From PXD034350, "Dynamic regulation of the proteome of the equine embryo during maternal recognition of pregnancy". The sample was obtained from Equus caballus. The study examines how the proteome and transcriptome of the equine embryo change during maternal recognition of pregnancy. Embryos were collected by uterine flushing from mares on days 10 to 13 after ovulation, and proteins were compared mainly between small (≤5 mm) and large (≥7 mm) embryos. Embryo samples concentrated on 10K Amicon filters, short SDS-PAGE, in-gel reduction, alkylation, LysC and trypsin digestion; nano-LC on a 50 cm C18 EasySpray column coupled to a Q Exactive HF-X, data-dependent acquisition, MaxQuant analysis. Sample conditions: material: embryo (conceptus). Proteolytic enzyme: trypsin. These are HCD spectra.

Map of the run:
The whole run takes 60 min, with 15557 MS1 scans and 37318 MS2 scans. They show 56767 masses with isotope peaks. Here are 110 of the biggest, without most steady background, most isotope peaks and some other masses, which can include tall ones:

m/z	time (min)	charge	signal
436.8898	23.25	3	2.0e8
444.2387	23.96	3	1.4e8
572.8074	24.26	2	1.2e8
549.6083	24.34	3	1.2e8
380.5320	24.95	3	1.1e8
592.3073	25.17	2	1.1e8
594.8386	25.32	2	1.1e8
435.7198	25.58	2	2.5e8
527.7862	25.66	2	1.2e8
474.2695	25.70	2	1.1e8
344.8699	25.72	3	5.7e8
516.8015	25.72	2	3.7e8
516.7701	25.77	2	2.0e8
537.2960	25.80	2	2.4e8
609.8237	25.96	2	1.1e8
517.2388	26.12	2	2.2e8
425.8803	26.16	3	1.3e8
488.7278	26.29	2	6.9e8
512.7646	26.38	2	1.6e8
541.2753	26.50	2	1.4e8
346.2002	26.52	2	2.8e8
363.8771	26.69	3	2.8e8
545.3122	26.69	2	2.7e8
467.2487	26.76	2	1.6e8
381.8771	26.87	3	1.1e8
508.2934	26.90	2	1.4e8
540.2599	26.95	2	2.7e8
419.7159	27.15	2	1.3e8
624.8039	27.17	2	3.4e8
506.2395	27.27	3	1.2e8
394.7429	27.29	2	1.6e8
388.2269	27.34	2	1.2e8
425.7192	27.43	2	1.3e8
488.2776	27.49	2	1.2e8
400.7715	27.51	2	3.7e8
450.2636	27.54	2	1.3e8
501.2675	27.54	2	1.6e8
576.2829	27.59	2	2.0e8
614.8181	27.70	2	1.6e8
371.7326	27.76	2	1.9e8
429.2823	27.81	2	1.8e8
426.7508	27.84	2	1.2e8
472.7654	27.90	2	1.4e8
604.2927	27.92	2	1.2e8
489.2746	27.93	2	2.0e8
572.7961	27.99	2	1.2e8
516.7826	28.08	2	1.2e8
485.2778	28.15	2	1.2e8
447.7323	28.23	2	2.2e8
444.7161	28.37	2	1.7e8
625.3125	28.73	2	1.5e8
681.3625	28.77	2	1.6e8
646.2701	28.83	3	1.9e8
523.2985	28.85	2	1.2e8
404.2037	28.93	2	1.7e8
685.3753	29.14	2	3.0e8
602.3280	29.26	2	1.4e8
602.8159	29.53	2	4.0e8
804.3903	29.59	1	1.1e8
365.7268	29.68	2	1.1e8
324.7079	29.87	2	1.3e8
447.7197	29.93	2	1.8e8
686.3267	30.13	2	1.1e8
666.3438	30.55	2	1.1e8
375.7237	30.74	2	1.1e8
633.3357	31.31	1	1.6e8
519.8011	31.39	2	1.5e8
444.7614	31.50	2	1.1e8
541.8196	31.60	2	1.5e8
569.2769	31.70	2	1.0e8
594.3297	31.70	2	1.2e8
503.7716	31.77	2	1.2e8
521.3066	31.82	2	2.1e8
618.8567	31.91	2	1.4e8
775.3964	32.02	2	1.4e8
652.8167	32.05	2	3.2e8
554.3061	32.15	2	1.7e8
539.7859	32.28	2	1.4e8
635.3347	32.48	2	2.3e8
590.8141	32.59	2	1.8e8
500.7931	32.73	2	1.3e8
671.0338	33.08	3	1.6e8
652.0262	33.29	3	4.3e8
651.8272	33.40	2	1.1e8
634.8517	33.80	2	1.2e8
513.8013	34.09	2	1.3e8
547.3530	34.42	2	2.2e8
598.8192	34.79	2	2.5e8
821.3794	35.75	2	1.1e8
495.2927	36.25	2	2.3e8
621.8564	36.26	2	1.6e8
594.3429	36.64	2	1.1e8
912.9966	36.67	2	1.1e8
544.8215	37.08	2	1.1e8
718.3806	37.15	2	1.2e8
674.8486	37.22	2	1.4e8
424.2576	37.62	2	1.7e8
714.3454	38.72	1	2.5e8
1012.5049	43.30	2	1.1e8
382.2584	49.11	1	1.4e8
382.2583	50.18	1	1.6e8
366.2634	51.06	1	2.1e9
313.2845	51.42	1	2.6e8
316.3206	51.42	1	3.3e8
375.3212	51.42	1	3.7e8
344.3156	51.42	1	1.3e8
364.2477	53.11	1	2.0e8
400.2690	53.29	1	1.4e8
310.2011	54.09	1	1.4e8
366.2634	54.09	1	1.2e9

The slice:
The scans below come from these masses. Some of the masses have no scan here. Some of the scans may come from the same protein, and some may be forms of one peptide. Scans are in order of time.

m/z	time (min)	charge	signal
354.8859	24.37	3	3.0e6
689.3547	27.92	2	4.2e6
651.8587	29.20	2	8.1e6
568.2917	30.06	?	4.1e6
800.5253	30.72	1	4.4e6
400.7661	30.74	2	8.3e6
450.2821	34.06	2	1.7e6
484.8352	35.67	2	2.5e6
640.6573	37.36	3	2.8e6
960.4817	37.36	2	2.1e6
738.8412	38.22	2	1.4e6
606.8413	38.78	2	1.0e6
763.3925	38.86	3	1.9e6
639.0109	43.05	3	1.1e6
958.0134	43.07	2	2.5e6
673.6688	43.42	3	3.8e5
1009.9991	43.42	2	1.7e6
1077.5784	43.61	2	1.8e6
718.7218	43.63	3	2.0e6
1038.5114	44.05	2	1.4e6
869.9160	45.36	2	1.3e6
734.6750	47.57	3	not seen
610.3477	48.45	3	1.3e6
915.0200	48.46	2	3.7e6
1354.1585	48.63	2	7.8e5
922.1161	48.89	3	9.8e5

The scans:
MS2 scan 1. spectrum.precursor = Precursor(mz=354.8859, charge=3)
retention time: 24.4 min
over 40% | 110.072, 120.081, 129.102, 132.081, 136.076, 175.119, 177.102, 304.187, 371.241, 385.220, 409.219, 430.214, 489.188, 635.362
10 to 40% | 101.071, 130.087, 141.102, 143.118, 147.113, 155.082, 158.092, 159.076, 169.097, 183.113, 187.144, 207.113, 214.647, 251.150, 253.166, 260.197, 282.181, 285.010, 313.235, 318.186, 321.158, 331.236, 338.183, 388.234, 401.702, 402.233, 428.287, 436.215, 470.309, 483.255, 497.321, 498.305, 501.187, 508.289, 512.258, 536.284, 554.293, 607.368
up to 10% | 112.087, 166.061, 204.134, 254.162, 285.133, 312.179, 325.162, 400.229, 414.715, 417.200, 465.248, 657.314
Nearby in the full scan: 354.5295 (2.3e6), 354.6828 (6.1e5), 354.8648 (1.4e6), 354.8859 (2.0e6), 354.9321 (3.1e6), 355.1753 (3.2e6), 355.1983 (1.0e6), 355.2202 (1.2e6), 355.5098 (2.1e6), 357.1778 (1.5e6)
Top candidate: LRDLHPALK 99%
Source protein: UDP-glucose ceramide glucosyltransferase-like 1 (UGGT1, A0A3Q2GVI2)
Fragment assignments: 147.113 -> y(1), 260.197 -> y(2), 331.236 -> y(3), 428.287 -> y(4), 214.647 -> y(4) 2+, 385.220 -> b(3), 498.305 -> b(4), 635.362 -> b(5), 318.186 -> b(5) 2+, 402.233 -> b(7) 2+, 129.102 -> y(1)-H2O, 130.087 -> y(1)-NH3, 253.166 -> b(2)-NH3, 470.309 -> a(4), 607.368 -> a(5), 282.181 -> internal PAL, 110.072 -> H immonium, 112.087 -> R-NH3 immonium

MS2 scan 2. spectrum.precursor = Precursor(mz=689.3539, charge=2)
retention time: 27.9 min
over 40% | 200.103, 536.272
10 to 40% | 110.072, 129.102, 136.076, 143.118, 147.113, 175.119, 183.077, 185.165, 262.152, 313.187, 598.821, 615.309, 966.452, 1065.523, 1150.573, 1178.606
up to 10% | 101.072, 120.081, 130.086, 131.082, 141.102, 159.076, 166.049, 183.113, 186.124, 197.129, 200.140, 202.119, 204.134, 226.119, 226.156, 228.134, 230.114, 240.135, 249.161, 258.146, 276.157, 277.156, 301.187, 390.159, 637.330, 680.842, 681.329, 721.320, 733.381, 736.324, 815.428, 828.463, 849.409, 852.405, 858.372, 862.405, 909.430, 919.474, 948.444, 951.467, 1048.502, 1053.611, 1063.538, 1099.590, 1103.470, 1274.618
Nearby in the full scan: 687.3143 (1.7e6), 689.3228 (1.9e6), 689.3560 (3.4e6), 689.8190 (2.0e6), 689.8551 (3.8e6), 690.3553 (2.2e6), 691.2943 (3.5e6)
Top candidate: AQIVGGTNTPYEK 99%
Source protein: Ubiquitin-conjugating enzyme E2 T (UBE2T, A0A9L0SAP3)
Fragment assignments: 147.113 -> y(1), 276.157 -> y(2), 536.272 -> y(4), 852.405 -> y(7), 909.430 -> y(8), 966.452 -> y(9), 1065.523 -> y(10), 1178.606 -> y(11), 200.103 -> b(2), 313.187 -> b(3), 129.102 -> y(1)-H2O, 130.086 -> y(1)-NH3, 258.146 -> y(2)-H2O, 948.444 -> y(9)-H2O, 1048.502 -> y(10)-NH3, 183.077 -> b(2)-NH3, 680.842 -> parent-NH3 2+, 131.082 -> internal GT-CO, 159.076 -> internal GT, 101.072 -> Q immonium, 136.076 -> Y immonium

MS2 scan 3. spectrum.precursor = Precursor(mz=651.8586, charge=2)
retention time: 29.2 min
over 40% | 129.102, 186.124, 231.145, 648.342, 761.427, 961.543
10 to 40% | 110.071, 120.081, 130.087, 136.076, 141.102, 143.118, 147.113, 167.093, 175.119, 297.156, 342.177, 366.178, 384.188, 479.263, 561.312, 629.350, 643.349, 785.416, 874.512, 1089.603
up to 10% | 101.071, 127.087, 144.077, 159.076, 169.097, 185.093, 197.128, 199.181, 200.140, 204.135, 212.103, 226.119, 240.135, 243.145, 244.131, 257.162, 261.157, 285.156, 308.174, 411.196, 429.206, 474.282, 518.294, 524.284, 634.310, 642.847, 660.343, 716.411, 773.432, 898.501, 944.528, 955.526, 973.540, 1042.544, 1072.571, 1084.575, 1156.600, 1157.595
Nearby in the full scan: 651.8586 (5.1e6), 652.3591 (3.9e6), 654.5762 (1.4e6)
Top candidate: ASLRELDLGSNK 90%
Source protein: Ribonuclease inhibitor (RNH1, A0A3Q2GW51)
Fragment assignments: 147.113 -> y(1), 261.157 -> y(2), 518.294 -> y(5), 159.076 -> b(2), 785.416 -> b(7), 898.501 -> b(8), 955.526 -> b(9), 1156.600 -> b(11), 129.102 -> y(1)-H2O, 130.087 -> y(1)-NH3, 243.145 -> y(2)-H2O, 244.131 -> y(2)-NH3, 642.847 -> parent-H2O 2+, 643.349 -> parent-H2O 2+ iso1, 1157.595 -> b(11) iso1

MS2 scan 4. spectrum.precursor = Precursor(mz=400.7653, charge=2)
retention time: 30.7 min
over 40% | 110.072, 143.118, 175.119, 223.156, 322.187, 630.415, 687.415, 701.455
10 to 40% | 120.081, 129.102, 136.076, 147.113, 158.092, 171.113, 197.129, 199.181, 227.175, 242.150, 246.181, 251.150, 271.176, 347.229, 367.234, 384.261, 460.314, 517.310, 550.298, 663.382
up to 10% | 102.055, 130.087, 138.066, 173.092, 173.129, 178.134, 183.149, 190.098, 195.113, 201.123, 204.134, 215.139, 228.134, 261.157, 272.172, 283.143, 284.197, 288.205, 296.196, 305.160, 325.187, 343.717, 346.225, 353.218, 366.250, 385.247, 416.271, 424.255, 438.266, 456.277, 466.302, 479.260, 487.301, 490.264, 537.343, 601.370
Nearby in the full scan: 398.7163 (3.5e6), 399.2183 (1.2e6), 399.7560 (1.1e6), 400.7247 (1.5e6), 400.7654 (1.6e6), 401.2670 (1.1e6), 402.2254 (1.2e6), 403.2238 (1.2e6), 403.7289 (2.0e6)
Top candidate: VAGILTVK 90%
Source protein: Aconitate hydratase, mitochondrial (ACO2, A0A9L0RDF4)
Fragment assignments: 147.113 -> y(1), 246.181 -> y(2), 347.229 -> y(3), 460.314 -> y(4), 630.415 -> y(6), 701.455 -> y(7), 171.113 -> b(2), 228.134 -> b(3), 129.102 -> y(1)-H2O, 130.087 -> y(1)-NH3, 537.343 -> b(6)-H2O, 143.118 -> a(2), 242.150 -> internal AGI, 284.197 -> internal GIL, 385.247 -> internal GILT

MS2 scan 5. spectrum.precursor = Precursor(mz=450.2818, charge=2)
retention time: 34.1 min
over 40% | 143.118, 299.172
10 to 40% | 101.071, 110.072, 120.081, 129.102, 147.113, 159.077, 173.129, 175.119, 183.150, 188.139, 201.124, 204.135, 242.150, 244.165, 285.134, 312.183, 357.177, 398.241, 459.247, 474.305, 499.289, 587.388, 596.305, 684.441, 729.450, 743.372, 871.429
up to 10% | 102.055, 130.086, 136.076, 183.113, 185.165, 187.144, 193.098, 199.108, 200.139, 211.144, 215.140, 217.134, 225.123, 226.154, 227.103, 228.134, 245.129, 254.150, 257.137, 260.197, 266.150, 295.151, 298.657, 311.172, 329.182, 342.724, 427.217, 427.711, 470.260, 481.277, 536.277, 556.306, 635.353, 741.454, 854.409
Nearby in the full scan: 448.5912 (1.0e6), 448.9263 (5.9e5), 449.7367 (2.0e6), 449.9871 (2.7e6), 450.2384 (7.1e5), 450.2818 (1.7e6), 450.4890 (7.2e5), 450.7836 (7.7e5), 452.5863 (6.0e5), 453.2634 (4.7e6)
Top candidate: TLGVQRPK as its M+1 isotope 15%; or [Carbamidomethyl]-LENLIIK 5%; or [Carbamidomethyl]-LENIILK 5%; or [Carbamidomethyl]-IENLILK 5%; or none of these 70%
Fragment assignments for the first candidate: 147.113 -> y(1), 244.165 -> y(2), 215.140 -> b(2), 499.289 -> b(5), 129.102 -> y(1)-H2O, 130.086 -> y(1)-NH3, 226.154 -> y(2)-H2O, 254.150 -> b(3)-H2O, 481.277 -> b(5)-H2O, 187.144 -> a(2), 101.071 -> Q immonium

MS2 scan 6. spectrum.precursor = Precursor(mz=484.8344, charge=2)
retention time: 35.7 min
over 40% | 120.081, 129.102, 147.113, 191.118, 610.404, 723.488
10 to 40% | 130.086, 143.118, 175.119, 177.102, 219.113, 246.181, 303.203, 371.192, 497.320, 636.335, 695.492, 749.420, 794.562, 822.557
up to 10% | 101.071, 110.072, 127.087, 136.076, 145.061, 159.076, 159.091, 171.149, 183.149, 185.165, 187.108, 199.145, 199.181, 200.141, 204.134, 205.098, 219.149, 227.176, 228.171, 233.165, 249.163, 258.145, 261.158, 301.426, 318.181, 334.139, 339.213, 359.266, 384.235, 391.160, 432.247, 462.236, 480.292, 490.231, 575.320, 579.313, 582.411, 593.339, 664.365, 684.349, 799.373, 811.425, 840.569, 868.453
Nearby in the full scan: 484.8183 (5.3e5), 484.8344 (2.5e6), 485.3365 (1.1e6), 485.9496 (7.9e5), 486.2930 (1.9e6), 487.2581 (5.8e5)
Top candidate: [Carbamidomethyl]-GLRILLVK 60%; or none of these 40%
Source protein: Poly [ADP-ribose] polymerase (PARP14, F6S1K6), if the peptide is right
Fragment assignments: 147.113 -> y(1), 246.181 -> y(2), 359.266 -> y(3), 384.235 -> b(3), 497.320 -> b(4), 249.163 -> b(4) 2+, 610.404 -> b(5), 723.488 -> b(6), 822.557 -> b(7), 129.102 -> y(1)-H2O, 130.086 -> y(1)-NH3, 228.171 -> y(2)-H2O, 480.292 -> b(4)-NH3, 200.141 -> a(2), 582.411 -> a(5), 695.492 -> a(6), 794.562 -> a(7)

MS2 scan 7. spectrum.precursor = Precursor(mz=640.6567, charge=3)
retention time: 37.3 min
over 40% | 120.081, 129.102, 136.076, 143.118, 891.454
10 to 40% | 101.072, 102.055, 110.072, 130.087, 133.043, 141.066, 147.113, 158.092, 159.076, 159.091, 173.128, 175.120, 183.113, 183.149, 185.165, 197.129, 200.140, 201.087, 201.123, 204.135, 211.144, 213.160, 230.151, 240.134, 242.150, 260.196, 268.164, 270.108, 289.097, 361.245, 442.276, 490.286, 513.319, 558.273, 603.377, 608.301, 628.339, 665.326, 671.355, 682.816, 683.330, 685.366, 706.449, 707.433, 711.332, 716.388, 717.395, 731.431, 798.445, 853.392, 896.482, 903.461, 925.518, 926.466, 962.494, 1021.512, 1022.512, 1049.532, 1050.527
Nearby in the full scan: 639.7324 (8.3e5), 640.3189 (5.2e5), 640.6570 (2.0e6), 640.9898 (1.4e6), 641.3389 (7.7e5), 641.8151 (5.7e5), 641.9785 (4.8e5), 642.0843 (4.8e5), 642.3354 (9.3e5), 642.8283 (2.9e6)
Top candidate: VLC[Carbamidomethyl]QGLAESAC[Carbamidomethyl]QLETLK 99%
Source protein: Ribonuclease inhibitor (RNH1, A0A3Q2GW51)
Fragment assignments: 147.113 -> y(1), 260.196 -> y(2), 361.245 -> y(3), 490.286 -> y(4), 603.377 -> y(5), 731.431 -> y(6), 891.454 -> y(7), 962.494 -> y(8), 1049.532 -> y(9), 213.160 -> b(2), 558.273 -> b(5), 671.355 -> b(6), 129.102 -> y(1)-H2O, 130.087 -> y(1)-NH3, 185.165 -> a(2), 242.150 -> internal GLA, 101.072 -> Q immonium, 102.055 -> E immonium, 133.043 -> C(cam) immonium, 1050.527 -> y(9) iso1

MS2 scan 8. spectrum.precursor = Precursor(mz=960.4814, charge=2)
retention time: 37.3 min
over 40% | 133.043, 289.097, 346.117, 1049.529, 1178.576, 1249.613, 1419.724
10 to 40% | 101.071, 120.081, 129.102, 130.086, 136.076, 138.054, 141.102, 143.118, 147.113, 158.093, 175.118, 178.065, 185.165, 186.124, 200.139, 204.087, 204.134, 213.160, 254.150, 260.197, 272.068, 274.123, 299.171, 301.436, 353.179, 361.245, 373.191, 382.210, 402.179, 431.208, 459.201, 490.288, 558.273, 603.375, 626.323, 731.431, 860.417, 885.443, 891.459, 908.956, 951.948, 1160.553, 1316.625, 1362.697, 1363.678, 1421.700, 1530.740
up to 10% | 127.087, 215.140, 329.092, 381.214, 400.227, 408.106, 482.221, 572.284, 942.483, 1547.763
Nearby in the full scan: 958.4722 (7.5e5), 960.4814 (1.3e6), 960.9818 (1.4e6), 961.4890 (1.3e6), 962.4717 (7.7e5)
Same neutral mass as scan 7, in a different charge state and at about the same time. Shared peaks include that scan's y(1), y(2), y(3), y(4), y(5), y(6), y(7) and y(9).
Top candidate: VLC[Carbamidomethyl]QGLAESAC[Carbamidomethyl]QLETLK 99%
Source protein: Ribonuclease inhibitor (RNH1, A0A3Q2GW51)
Fragment assignments: 147.113 -> y(1), 260.197 -> y(2), 361.245 -> y(3), 490.288 -> y(4), 603.375 -> y(5), 731.431 -> y(6), 891.459 -> y(7), 1049.529 -> y(9), 1178.576 -> y(10), 1249.613 -> y(11), 1362.697 -> y(12), 1419.724 -> y(13), 1547.763 -> y(14), 213.160 -> b(2), 373.191 -> b(3), 558.273 -> b(5), 129.102 -> y(1)-H2O, 130.086 -> y(1)-NH3, 1160.553 -> y(10)-H2O, 1530.740 -> y(14)-NH3, 185.165 -> a(2), 215.140 -> internal TL, 274.123 -> internal LC[Carbamidomethyl], 289.097 -> internal C[Carbamidomethyl]Q, 299.171 -> internal QGL, 346.117 -> internal C[Carbamidomethyl]QG, 402.179 -> internal LC[Carbamidomethyl]Q, 459.201 -> internal LC[Carbamidomethyl]QG, 101.071 -> Q immonium, 133.043 -> C(cam) immonium

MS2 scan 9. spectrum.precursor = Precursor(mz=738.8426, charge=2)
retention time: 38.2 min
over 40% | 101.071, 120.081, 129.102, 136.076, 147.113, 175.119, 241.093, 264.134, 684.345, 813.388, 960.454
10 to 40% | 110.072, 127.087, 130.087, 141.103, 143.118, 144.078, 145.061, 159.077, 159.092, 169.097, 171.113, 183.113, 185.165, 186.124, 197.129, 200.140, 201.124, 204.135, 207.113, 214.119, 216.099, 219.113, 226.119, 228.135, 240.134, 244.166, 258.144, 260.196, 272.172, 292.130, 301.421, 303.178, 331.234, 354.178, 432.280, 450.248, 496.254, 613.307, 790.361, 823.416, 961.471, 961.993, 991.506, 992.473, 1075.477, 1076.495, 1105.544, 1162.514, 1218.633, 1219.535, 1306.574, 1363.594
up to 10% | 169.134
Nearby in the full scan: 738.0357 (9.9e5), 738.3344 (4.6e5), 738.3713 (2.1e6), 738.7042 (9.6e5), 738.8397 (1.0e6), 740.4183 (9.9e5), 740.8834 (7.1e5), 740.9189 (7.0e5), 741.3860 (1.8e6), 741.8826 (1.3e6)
Top candidate: LGSGSDFEAYFQR 99%
Source protein: N-acetylated-alpha-linked acidic dipeptidase 2 (A0A9L0RUG9)
Fragment assignments: 175.119 -> y(1), 303.178 -> y(2), 450.248 -> y(3), 613.307 -> y(4), 684.345 -> y(5), 813.388 -> y(6), 960.454 -> y(7), 1075.477 -> y(8), 1162.514 -> y(9), 1219.535 -> y(10), 1306.574 -> y(11), 1363.594 -> y(12), 171.113 -> b(2), 258.144 -> b(3), 240.134 -> b(3)-H2O, 143.118 -> a(2), 101.071 -> Q immonium, 120.081 -> F immonium, 136.076 -> Y immonium

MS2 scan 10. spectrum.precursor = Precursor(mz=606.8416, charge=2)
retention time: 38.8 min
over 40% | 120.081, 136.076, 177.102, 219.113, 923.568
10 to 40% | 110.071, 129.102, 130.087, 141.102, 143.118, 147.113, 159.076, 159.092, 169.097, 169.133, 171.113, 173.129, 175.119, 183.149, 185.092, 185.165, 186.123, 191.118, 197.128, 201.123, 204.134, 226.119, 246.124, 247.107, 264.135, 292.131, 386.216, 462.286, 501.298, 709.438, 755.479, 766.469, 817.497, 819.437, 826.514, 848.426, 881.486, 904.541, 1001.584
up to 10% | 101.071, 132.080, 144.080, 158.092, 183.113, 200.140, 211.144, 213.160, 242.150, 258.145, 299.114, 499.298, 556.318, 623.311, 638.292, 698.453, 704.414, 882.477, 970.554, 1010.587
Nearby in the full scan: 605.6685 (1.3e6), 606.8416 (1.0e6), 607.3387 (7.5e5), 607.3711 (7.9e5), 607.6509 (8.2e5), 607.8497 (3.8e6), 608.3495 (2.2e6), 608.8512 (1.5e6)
Top candidate: not identified

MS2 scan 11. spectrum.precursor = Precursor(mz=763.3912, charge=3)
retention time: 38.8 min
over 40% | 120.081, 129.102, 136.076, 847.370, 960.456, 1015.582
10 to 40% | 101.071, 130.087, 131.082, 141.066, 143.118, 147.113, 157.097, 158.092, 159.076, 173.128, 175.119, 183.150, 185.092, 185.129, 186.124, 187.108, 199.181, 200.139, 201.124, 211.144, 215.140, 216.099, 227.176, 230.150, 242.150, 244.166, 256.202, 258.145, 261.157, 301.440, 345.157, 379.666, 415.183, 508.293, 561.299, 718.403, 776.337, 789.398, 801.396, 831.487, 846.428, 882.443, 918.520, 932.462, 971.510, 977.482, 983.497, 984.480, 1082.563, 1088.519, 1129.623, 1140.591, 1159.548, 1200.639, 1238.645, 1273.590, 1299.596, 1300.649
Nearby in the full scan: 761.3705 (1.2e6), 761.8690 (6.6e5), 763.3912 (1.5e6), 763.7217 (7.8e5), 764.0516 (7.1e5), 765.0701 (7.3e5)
Top candidate: C[Carbamidomethyl]RD[Carbamidomethyl]ISSALQANPSLTELSLR 50%; or [Carbamidomethyl]-C[Carbamidomethyl]RDISSALQANPSLTELSLR 10%; or none of these 40%
Source protein: Ribonuclease inhibitor (RNH1, A0A3Q2GW51), if the peptide is right
Fragment assignments for the first candidate: 175.119 -> y(1), 718.403 -> y(6), 831.487 -> y(7), 918.520 -> y(8), 1015.582 -> y(9), 508.293 -> y(9) 2+, 1129.623 -> y(10), 1200.639 -> y(11), 345.157 -> b(5) 2+, 776.337 -> b(6), 847.370 -> b(7), 960.456 -> b(8), 1088.519 -> b(9), 1159.548 -> b(10), 1273.590 -> b(11), 158.092 -> y(1)-NH3, 379.666 -> b(6)-H2O 2+, 415.183 -> b(7)-H2O 2+, 932.462 -> a(8), 101.071 -> Q immonium

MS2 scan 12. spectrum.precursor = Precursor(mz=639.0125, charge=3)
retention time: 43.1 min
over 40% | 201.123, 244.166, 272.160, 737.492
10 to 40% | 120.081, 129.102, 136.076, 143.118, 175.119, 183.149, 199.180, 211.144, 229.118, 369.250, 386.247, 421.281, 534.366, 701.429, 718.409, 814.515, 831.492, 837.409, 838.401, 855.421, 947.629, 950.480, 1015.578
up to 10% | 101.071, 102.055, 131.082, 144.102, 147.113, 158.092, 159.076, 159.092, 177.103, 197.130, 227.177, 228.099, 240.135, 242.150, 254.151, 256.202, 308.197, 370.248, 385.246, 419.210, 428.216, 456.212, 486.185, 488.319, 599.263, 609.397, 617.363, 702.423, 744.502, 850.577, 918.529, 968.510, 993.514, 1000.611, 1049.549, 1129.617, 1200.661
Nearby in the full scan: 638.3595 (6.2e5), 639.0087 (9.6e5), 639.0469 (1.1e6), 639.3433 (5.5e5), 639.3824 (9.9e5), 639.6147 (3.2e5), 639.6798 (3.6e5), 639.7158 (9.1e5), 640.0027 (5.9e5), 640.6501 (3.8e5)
Top candidate: DISSALQANPSLTELSLR 99%
Source protein: Ribonuclease inhibitor (RNH1, A0A3Q2GW51)
Fragment assignments: 175.119 -> y(1), 488.319 -> y(4), 617.363 -> y(5), 718.409 -> y(6), 831.492 -> y(7), 918.529 -> y(8), 1015.578 -> y(9), 1129.617 -> y(10), 1200.661 -> y(11), 229.118 -> b(2), 158.092 -> y(1)-NH3, 456.212 -> b(5)-H2O, 201.123 -> a(2), 254.151 -> internal SAL-H2O, 272.160 -> internal SAL, 101.071 -> Q immonium, 102.055 -> E immonium

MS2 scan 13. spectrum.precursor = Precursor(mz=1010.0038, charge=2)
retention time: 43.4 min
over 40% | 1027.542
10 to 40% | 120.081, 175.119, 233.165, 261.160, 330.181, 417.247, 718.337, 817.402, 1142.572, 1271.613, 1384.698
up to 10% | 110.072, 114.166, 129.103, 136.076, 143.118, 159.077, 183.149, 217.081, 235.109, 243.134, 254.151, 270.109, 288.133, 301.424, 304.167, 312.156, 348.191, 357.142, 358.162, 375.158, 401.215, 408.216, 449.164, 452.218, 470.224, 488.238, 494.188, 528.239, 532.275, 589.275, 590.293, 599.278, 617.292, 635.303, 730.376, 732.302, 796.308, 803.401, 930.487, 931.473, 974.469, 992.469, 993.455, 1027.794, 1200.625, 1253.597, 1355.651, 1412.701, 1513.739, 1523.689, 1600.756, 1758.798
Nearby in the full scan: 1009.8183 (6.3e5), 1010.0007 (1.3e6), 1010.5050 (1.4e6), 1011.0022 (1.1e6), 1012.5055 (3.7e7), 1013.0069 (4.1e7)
Top candidate: LFSASELEDPLVGEDLER 99%
Source protein: Squalene synthase (FDFT1, F6T8T2)
Fragment assignments: 175.119 -> y(1), 417.247 -> y(3), 532.275 -> y(4), 718.337 -> y(6), 817.402 -> y(7), 930.487 -> y(8), 1027.542 -> y(9), 1142.572 -> y(10), 1271.613 -> y(11), 1384.698 -> y(12), 1513.739 -> y(13), 1600.756 -> y(14), 261.160 -> b(2), 348.191 -> b(3), 635.303 -> b(6), 992.469 -> b(9), 1253.597 -> y(11)-H2O, 330.181 -> b(3)-H2O, 401.215 -> b(4)-H2O, 617.292 -> b(6)-H2O, 730.376 -> b(7)-H2O, 233.165 -> a(2), 159.077 -> internal SA, 217.081 -> internal SE, 235.109 -> internal FS, 243.134 -> internal EL, 358.162 -> internal LED, 120.081 -> F immonium

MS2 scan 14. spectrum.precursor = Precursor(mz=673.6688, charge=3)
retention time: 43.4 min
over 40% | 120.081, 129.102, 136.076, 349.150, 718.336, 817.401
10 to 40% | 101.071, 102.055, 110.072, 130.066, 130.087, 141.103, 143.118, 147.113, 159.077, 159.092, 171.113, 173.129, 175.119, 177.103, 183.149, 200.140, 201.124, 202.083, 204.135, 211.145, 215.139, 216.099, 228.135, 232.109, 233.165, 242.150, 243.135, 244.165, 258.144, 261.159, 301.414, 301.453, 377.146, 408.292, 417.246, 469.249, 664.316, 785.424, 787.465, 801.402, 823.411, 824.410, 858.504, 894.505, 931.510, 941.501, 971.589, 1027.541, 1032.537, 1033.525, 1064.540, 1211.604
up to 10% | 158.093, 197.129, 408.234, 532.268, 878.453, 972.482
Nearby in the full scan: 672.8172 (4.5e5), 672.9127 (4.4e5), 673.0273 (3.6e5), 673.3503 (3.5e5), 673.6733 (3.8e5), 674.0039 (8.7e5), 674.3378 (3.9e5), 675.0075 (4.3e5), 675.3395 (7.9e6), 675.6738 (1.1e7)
Same neutral mass as scan 13, in a different charge state and at about the same time. The peaks in common include that scan's b(2), y(1), y(3), y(4), y(6), y(7) and y(9).
Top candidate: LFSASELEDPLVGEDLER 90%
Source protein: Squalene synthase (FDFT1, F6T8T2)
Fragment assignments: 175.119 -> y(1), 417.246 -> y(3), 532.268 -> y(4), 718.336 -> y(6), 817.401 -> y(7), 1027.541 -> y(9), 261.159 -> b(2), 158.093 -> y(1)-NH3, 233.165 -> a(2), 102.055 -> E immonium, 120.081 -> F immonium

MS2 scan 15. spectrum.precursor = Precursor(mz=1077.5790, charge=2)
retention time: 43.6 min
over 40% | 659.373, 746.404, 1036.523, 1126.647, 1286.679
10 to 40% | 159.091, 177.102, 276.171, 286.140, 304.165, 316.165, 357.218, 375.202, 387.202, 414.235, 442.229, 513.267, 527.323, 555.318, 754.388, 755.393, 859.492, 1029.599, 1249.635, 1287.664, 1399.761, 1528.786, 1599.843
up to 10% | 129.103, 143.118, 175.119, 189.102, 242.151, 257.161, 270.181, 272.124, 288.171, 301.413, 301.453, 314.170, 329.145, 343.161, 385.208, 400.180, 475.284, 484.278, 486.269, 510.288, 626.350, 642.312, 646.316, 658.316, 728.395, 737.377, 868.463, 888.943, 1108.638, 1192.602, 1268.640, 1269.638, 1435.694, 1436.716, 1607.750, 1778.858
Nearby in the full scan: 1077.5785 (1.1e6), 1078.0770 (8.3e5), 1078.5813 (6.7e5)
Top candidate: LGDVGIAELC[Carbamidomethyl]PGLLSPSSQLK 99%
Source protein: Ribonuclease inhibitor (RNH1, A0A3Q2GW51)
Fragment assignments: 475.284 -> y(4), 659.373 -> y(6), 746.404 -> y(7), 859.492 -> y(8), 1029.599 -> y(10), 1126.647 -> y(11), 1286.679 -> y(12), 1399.761 -> y(13), 1599.843 -> y(15), 286.140 -> b(3), 385.208 -> b(4), 442.229 -> b(5), 555.318 -> b(6), 626.350 -> b(7), 755.393 -> b(8), 129.103 -> y(1)-H2O, 728.395 -> y(7)-H2O, 1108.638 -> y(11)-H2O, 1269.638 -> y(12)-NH3, 737.377 -> b(8)-H2O, 143.118 -> a(2), 414.235 -> a(5), 242.151 -> internal QL, 270.181 -> internal VGI, 272.124 -> internal GDV, 314.170 -> internal IAE, 329.145 -> internal GDVG, 400.180 -> internal PSSQ, 513.267 -> internal PSSQL

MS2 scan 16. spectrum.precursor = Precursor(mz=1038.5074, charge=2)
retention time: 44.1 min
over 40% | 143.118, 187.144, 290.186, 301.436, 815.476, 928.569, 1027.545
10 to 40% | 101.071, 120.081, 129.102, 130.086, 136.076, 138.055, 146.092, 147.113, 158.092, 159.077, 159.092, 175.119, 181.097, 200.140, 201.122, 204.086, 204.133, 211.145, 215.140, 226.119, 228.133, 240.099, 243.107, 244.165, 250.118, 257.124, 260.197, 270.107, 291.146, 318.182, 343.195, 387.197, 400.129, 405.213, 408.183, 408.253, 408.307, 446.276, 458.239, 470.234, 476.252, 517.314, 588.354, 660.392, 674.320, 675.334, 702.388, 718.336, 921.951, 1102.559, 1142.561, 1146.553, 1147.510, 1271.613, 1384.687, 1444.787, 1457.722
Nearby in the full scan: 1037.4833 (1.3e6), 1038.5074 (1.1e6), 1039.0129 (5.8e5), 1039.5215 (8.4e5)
Against scan 13, this peptide measures about 57.01 Da heavier. Recurring here: that scan's y(1), y(6), y(9), y(10), y(11) and y(12).
Top candidate: [Carbamidomethyl]-LFSASELEDPLVGEDLER 70%; or none of these 30%
Source protein: Squalene synthase (FDFT1, F6T8T2), if the peptide is right
Fragment assignments: 175.119 -> y(1), 718.336 -> y(6), 1027.545 -> y(9), 1142.561 -> y(10), 1271.613 -> y(11), 1384.687 -> y(12), 318.182 -> b(2), 405.213 -> b(3), 476.252 -> b(4), 158.092 -> y(1)-NH3, 458.239 -> b(4)-H2O, 674.320 -> b(6)-H2O, 143.118 -> a(1), 290.186 -> a(2), 120.081 -> F immonium

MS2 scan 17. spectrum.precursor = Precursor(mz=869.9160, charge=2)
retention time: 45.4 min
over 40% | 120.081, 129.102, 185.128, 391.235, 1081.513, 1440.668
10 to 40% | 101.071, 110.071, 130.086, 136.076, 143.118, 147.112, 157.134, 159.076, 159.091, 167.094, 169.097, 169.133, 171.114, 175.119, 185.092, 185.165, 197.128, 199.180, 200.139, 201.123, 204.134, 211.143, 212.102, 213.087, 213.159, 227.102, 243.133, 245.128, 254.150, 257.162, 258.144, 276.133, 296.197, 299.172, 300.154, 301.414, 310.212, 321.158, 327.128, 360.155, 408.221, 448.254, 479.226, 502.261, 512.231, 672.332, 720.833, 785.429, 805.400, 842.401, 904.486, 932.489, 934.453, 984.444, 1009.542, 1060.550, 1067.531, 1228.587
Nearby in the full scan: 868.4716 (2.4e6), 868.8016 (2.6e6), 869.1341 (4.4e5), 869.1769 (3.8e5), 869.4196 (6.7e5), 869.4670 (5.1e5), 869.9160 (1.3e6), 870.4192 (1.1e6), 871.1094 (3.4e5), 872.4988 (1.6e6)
Top candidate: IANPDFFED[Carbamidomethyl]LEPFK 55%; or IANPDFFEDLE[Carbamidomethyl]PFK 15%; or none of these 30%
Source protein: Calnexin (CANX, F6SPH9), if the peptide is right
Fragment assignments for the first candidate: 147.112 -> y(1), 391.235 -> y(3), 934.453 -> y(7), 1081.513 -> y(8), 1228.587 -> y(9), 1440.668 -> y(11), 720.833 -> y(11) 2+, 185.128 -> b(2), 299.172 -> b(3), 805.400 -> b(7), 129.102 -> y(1)-H2O, 130.086 -> y(1)-NH3, 502.261 -> y(4)-H2O, 157.134 -> a(2), 327.128 -> internal NPD, 360.155 -> internal PDF, 512.231 -> internal D[Carbamidomethyl]LEP, 120.081 -> F immonium

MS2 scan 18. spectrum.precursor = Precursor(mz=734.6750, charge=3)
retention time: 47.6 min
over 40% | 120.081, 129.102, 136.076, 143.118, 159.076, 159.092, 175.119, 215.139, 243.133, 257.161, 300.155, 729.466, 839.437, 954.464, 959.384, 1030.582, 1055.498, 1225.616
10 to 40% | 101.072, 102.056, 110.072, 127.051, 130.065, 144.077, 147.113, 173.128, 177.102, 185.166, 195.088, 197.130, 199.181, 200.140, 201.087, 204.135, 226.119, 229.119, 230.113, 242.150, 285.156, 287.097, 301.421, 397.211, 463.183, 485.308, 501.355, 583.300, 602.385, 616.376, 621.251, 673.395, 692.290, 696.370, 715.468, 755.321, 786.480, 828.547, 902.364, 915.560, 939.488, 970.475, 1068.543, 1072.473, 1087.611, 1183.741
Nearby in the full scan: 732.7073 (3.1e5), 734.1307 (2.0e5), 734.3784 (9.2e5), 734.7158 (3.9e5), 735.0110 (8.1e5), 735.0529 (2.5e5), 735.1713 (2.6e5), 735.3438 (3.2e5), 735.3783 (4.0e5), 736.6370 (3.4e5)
Top candidate: [Carbamidomethyl]-TAFDEAIAELDTLNEDSYK 40%; or none of these 60%
Source protein: 14-3-3 protein theta (YWHAQ, A0A9L0TKC7), if the peptide is right
Fragment assignments: 147.113 -> y(1), 397.211 -> y(3), 755.321 -> y(6), 159.076 -> b(1), 230.113 -> b(2), 621.251 -> b(5), 692.290 -> b(6), 129.102 -> y(1)-H2O, 102.056 -> E immonium, 120.081 -> F immonium, 136.076 -> Y immonium

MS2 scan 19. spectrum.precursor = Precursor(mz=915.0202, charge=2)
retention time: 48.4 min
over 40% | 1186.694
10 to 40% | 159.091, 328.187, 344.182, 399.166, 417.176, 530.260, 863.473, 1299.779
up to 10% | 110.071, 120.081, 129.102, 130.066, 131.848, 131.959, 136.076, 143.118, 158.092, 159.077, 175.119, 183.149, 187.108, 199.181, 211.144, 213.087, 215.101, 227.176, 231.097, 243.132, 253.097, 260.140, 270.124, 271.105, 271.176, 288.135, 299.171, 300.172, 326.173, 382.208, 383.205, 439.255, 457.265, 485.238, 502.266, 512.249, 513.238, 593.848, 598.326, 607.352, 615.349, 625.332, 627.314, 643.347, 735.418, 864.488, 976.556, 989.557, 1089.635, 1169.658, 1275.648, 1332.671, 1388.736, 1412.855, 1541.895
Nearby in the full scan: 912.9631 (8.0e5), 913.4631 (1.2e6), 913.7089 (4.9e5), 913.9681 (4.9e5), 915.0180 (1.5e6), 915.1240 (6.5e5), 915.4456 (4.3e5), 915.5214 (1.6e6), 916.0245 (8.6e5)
Top candidate: WTELLPLIQQYAVVR 99%
Source protein: Ribonuclease inhibitor (RNH1, A0A3Q2GW51)
Fragment assignments: 175.119 -> y(1), 607.352 -> y(5), 735.418 -> y(6), 863.473 -> y(7), 976.556 -> y(8), 1089.635 -> y(9), 1186.694 -> y(10), 593.848 -> y(10) 2+, 1299.779 -> y(11), 1412.855 -> y(12), 1541.895 -> y(13), 288.135 -> b(2), 417.176 -> b(3), 530.260 -> b(4), 643.347 -> b(5), 158.092 -> y(1)-NH3, 1169.658 -> y(10)-NH3, 270.124 -> b(2)-H2O, 399.166 -> b(3)-H2O, 512.249 -> b(4)-H2O, 625.332 -> b(5)-H2O, 260.140 -> a(2), 502.266 -> a(4), 615.349 -> a(5), 183.149 -> internal LP-CO, 199.181 -> internal LL-CO, 211.144 -> internal LP, 213.087 -> internal TE-H2O, 227.176 -> internal LL, 231.097 -> internal TE, 243.132 -> internal EL, 326.173 -> internal TEL-H2O, 344.182 -> internal TEL, 457.265 -> internal TELL, 136.076 -> Y immonium, 159.091 -> W immonium

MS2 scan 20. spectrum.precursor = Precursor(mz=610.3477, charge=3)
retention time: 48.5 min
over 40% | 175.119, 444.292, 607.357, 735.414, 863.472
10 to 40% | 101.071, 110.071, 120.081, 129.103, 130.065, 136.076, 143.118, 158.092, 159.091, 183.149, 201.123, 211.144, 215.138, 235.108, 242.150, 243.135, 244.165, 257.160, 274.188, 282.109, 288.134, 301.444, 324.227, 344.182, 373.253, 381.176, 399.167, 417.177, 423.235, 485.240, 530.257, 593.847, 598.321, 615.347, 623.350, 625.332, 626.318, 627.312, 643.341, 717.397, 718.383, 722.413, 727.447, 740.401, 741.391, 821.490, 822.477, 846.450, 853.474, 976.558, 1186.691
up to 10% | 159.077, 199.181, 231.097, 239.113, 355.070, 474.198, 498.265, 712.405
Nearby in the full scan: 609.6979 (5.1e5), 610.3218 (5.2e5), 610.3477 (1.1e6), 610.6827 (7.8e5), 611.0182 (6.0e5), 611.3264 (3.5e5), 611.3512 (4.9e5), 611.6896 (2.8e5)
Same neutral mass as scan 19, in a different charge state and at about the same time. Shared peaks include that scan's b(5), y(1), y(5), y(6), y(7), y(8), y(10) and y(10) 2+.
Top candidate: WTELLPLIQQYAVVR 99%
Source protein: Ribonuclease inhibitor (RNH1, A0A3Q2GW51)
Fragment assignments: 175.119 -> y(1), 274.188 -> y(2), 373.253 -> y(3), 444.292 -> y(4), 607.357 -> y(5), 735.414 -> y(6), 863.472 -> y(7), 976.558 -> y(8), 1186.691 -> y(10), 593.847 -> y(10) 2+, 288.134 -> b(2), 417.177 -> b(3), 530.257 -> b(4), 643.341 -> b(5), 740.401 -> b(6), 853.474 -> b(7), 158.092 -> y(1)-NH3, 257.160 -> y(2)-NH3, 718.383 -> y(6)-NH3, 846.450 -> y(7)-NH3, 399.167 -> b(3)-H2O, 625.332 -> b(5)-H2O, 615.347 -> a(5), 712.405 -> a(6), 183.149 -> internal LP-CO, 211.144 -> internal LP, 215.138 -> internal EL-CO, 231.097 -> internal TE, 235.108 -> internal YA, 242.150 -> internal IQ, 243.135 -> internal EL, 324.227 -> internal LLP, 344.182 -> internal TEL, 101.071 -> Q immonium, 136.076 -> Y immonium, 159.091 -> W immonium

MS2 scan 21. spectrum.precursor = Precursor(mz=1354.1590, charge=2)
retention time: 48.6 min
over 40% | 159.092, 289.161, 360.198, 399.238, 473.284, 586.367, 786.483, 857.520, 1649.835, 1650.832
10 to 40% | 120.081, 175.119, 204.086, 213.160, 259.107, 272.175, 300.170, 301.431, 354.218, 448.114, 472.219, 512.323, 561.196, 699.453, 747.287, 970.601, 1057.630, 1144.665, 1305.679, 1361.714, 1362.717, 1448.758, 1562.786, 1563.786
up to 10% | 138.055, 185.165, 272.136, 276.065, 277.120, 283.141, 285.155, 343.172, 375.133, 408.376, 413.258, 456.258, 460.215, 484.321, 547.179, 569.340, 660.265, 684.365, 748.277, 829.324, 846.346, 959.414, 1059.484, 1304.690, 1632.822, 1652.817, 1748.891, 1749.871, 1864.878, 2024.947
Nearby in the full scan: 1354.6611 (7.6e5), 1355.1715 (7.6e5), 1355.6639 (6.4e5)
Top candidate: VLWLGDC[Carbamidomethyl]DVSNSGC[Carbamidomethyl]SSLASLLLANR 99%
Source protein: Ribonuclease inhibitor (RNH1, A0A3Q2GW51)
Fragment assignments: 175.119 -> y(1), 289.161 -> y(2), 360.198 -> y(3), 473.284 -> y(4), 586.367 -> y(5), 699.453 -> y(6), 786.483 -> y(7), 857.520 -> y(8), 970.601 -> y(9), 1057.630 -> y(10), 1144.665 -> y(11), 1304.690 -> y(12), 1361.714 -> y(13), 1448.758 -> y(14), 1562.786 -> y(15), 1649.835 -> y(16), 1748.891 -> y(17), 213.160 -> b(2), 399.238 -> b(3), 512.323 -> b(4), 569.340 -> b(5), 684.365 -> b(6), 959.414 -> b(8), 272.136 -> y(2)-NH3, 343.172 -> y(3)-NH3, 456.258 -> y(4)-NH3, 1632.822 -> y(16)-NH3, 185.165 -> a(2), 272.175 -> internal LW-CO, 276.065 -> internal DC[Carbamidomethyl], 300.170 -> internal LW, 375.133 -> internal C[Carbamidomethyl]DV, 448.114 -> internal GDC[Carbamidomethyl]D, 472.219 -> internal WLGD, 159.092 -> W immonium, 1362.717 -> y(13) iso1, 1563.786 -> y(15) iso1, 1650.832 -> y(16) iso1

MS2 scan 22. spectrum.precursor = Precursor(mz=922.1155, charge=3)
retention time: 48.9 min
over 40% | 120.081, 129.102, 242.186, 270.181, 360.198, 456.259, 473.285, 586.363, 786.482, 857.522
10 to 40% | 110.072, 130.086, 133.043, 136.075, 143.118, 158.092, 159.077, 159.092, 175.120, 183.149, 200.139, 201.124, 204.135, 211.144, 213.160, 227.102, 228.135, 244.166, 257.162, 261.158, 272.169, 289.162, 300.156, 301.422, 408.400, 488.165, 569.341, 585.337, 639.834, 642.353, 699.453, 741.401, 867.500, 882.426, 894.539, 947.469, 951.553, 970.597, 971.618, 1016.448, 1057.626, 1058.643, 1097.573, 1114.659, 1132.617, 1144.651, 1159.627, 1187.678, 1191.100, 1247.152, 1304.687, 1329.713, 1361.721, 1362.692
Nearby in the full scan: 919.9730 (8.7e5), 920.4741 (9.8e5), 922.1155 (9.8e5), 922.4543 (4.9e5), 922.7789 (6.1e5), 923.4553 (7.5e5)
Relative to scan 21, this peptide measures about 57.02 Da heavier. Recurring here: scan 21's y(6), y(7), y(8), y(9), y(10), y(11), y(12) and y(13). Moved by the same mass: that scan's b(2) to 270.181, b(3) to 456.259, b(4) to 569.341, b(6) to 741.401, b(8) to 1016.448.
Top candidate: [Carbamidomethyl]-VLWLGDC[Carbamidomethyl]DVSNSGC[Carbamidomethyl]SSLASLLLANR 75%; or none of these 25%
Source protein: Ribonuclease inhibitor (RNH1, A0A3Q2GW51), if the peptide is right
Fragment assignments: 175.120 -> y(1), 289.162 -> y(2), 360.198 -> y(3), 473.285 -> y(4), 586.363 -> y(5), 699.453 -> y(6), 786.482 -> y(7), 857.522 -> y(8), 970.597 -> y(9), 1057.626 -> y(10), 1144.651 -> y(11), 1304.687 -> y(12), 1361.721 -> y(13), 270.181 -> b(2), 456.259 -> b(3), 569.341 -> b(4), 741.401 -> b(6), 1016.448 -> b(8), 158.092 -> y(1)-NH3, 129.102 -> a(1), 242.186 -> a(2), 159.077 -> internal AS, 201.124 -> internal SL, 133.043 -> C(cam) immonium, 159.092 -> W immonium

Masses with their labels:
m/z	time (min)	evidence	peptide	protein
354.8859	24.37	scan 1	LRDLHPALK	UGGT1
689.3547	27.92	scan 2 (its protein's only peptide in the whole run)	AQIVGGTNTPYEK	UBE2T (rests on one peptide)
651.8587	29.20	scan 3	ASLRELDLGSNK	RNH1
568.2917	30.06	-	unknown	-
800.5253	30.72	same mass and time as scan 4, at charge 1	VAGILTVK	ACO2
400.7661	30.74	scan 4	VAGILTVK	ACO2
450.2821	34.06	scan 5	TLGVQRPK as its M+1 isotope (only a guess)	-
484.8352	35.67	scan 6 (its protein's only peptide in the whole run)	[Carbamidomethyl]-GLRILLVK (uncertain)	PARP14, if the peptide is right (rests on one peptide)
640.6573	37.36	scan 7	VLC[Carbamidomethyl]QGLAESAC[Carbamidomethyl]QLETLK	RNH1
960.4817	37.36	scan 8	VLC[Carbamidomethyl]QGLAESAC[Carbamidomethyl]QLETLK	RNH1
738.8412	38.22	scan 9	LGSGSDFEAYFQR	N-acetylated-alpha-linked acidic dipeptidase 2 (A0A9L0RUG9)
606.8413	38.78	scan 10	unknown	-
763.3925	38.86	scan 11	C[Carbamidomethyl]RD[Carbamidomethyl]ISSALQANPSLTELSLR (uncertain)	RNH1, if the peptide is right
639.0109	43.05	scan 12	DISSALQANPSLTELSLR	RNH1
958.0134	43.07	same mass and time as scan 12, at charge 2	DISSALQANPSLTELSLR	RNH1
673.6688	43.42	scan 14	LFSASELEDPLVGEDLER	FDFT1
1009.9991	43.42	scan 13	LFSASELEDPLVGEDLER	FDFT1
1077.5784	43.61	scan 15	LGDVGIAELC[Carbamidomethyl]PGLLSPSSQLK	RNH1
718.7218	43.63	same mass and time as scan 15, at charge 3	LGDVGIAELC[Carbamidomethyl]PGLLSPSSQLK	RNH1
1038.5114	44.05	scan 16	[Carbamidomethyl]-LFSASELEDPLVGEDLER (uncertain)	FDFT1, if the peptide is right
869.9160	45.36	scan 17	IANPDFFED[Carbamidomethyl]LEPFK (uncertain)	CANX, if the peptide is right
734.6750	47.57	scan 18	[Carbamidomethyl]-TAFDEAIAELDTLNEDSYK (only a guess)	YWHAQ, if the peptide is right
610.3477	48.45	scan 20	WTELLPLIQQYAVVR	RNH1
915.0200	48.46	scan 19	WTELLPLIQQYAVVR	RNH1
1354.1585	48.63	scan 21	VLWLGDC[Carbamidomethyl]DVSNSGC[Carbamidomethyl]SSLASLLLANR	RNH1
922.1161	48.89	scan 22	[Carbamidomethyl]-VLWLGDC[Carbamidomethyl]DVSNSGC[Carbamidomethyl]SSLASLLLANR (uncertain)	RNH1, if the peptide is right

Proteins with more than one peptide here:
- Scans 3, 7, 8, 12, 15, 19, 20 and 21: 6 peptides of Ribonuclease inhibitor (RNH1, A0A3Q2GW51). These scans cover residues 242-256, 269-286, 411-427, 449-481 and 596-620 of its 683 residues. Scans 11 and 22 may belong here too.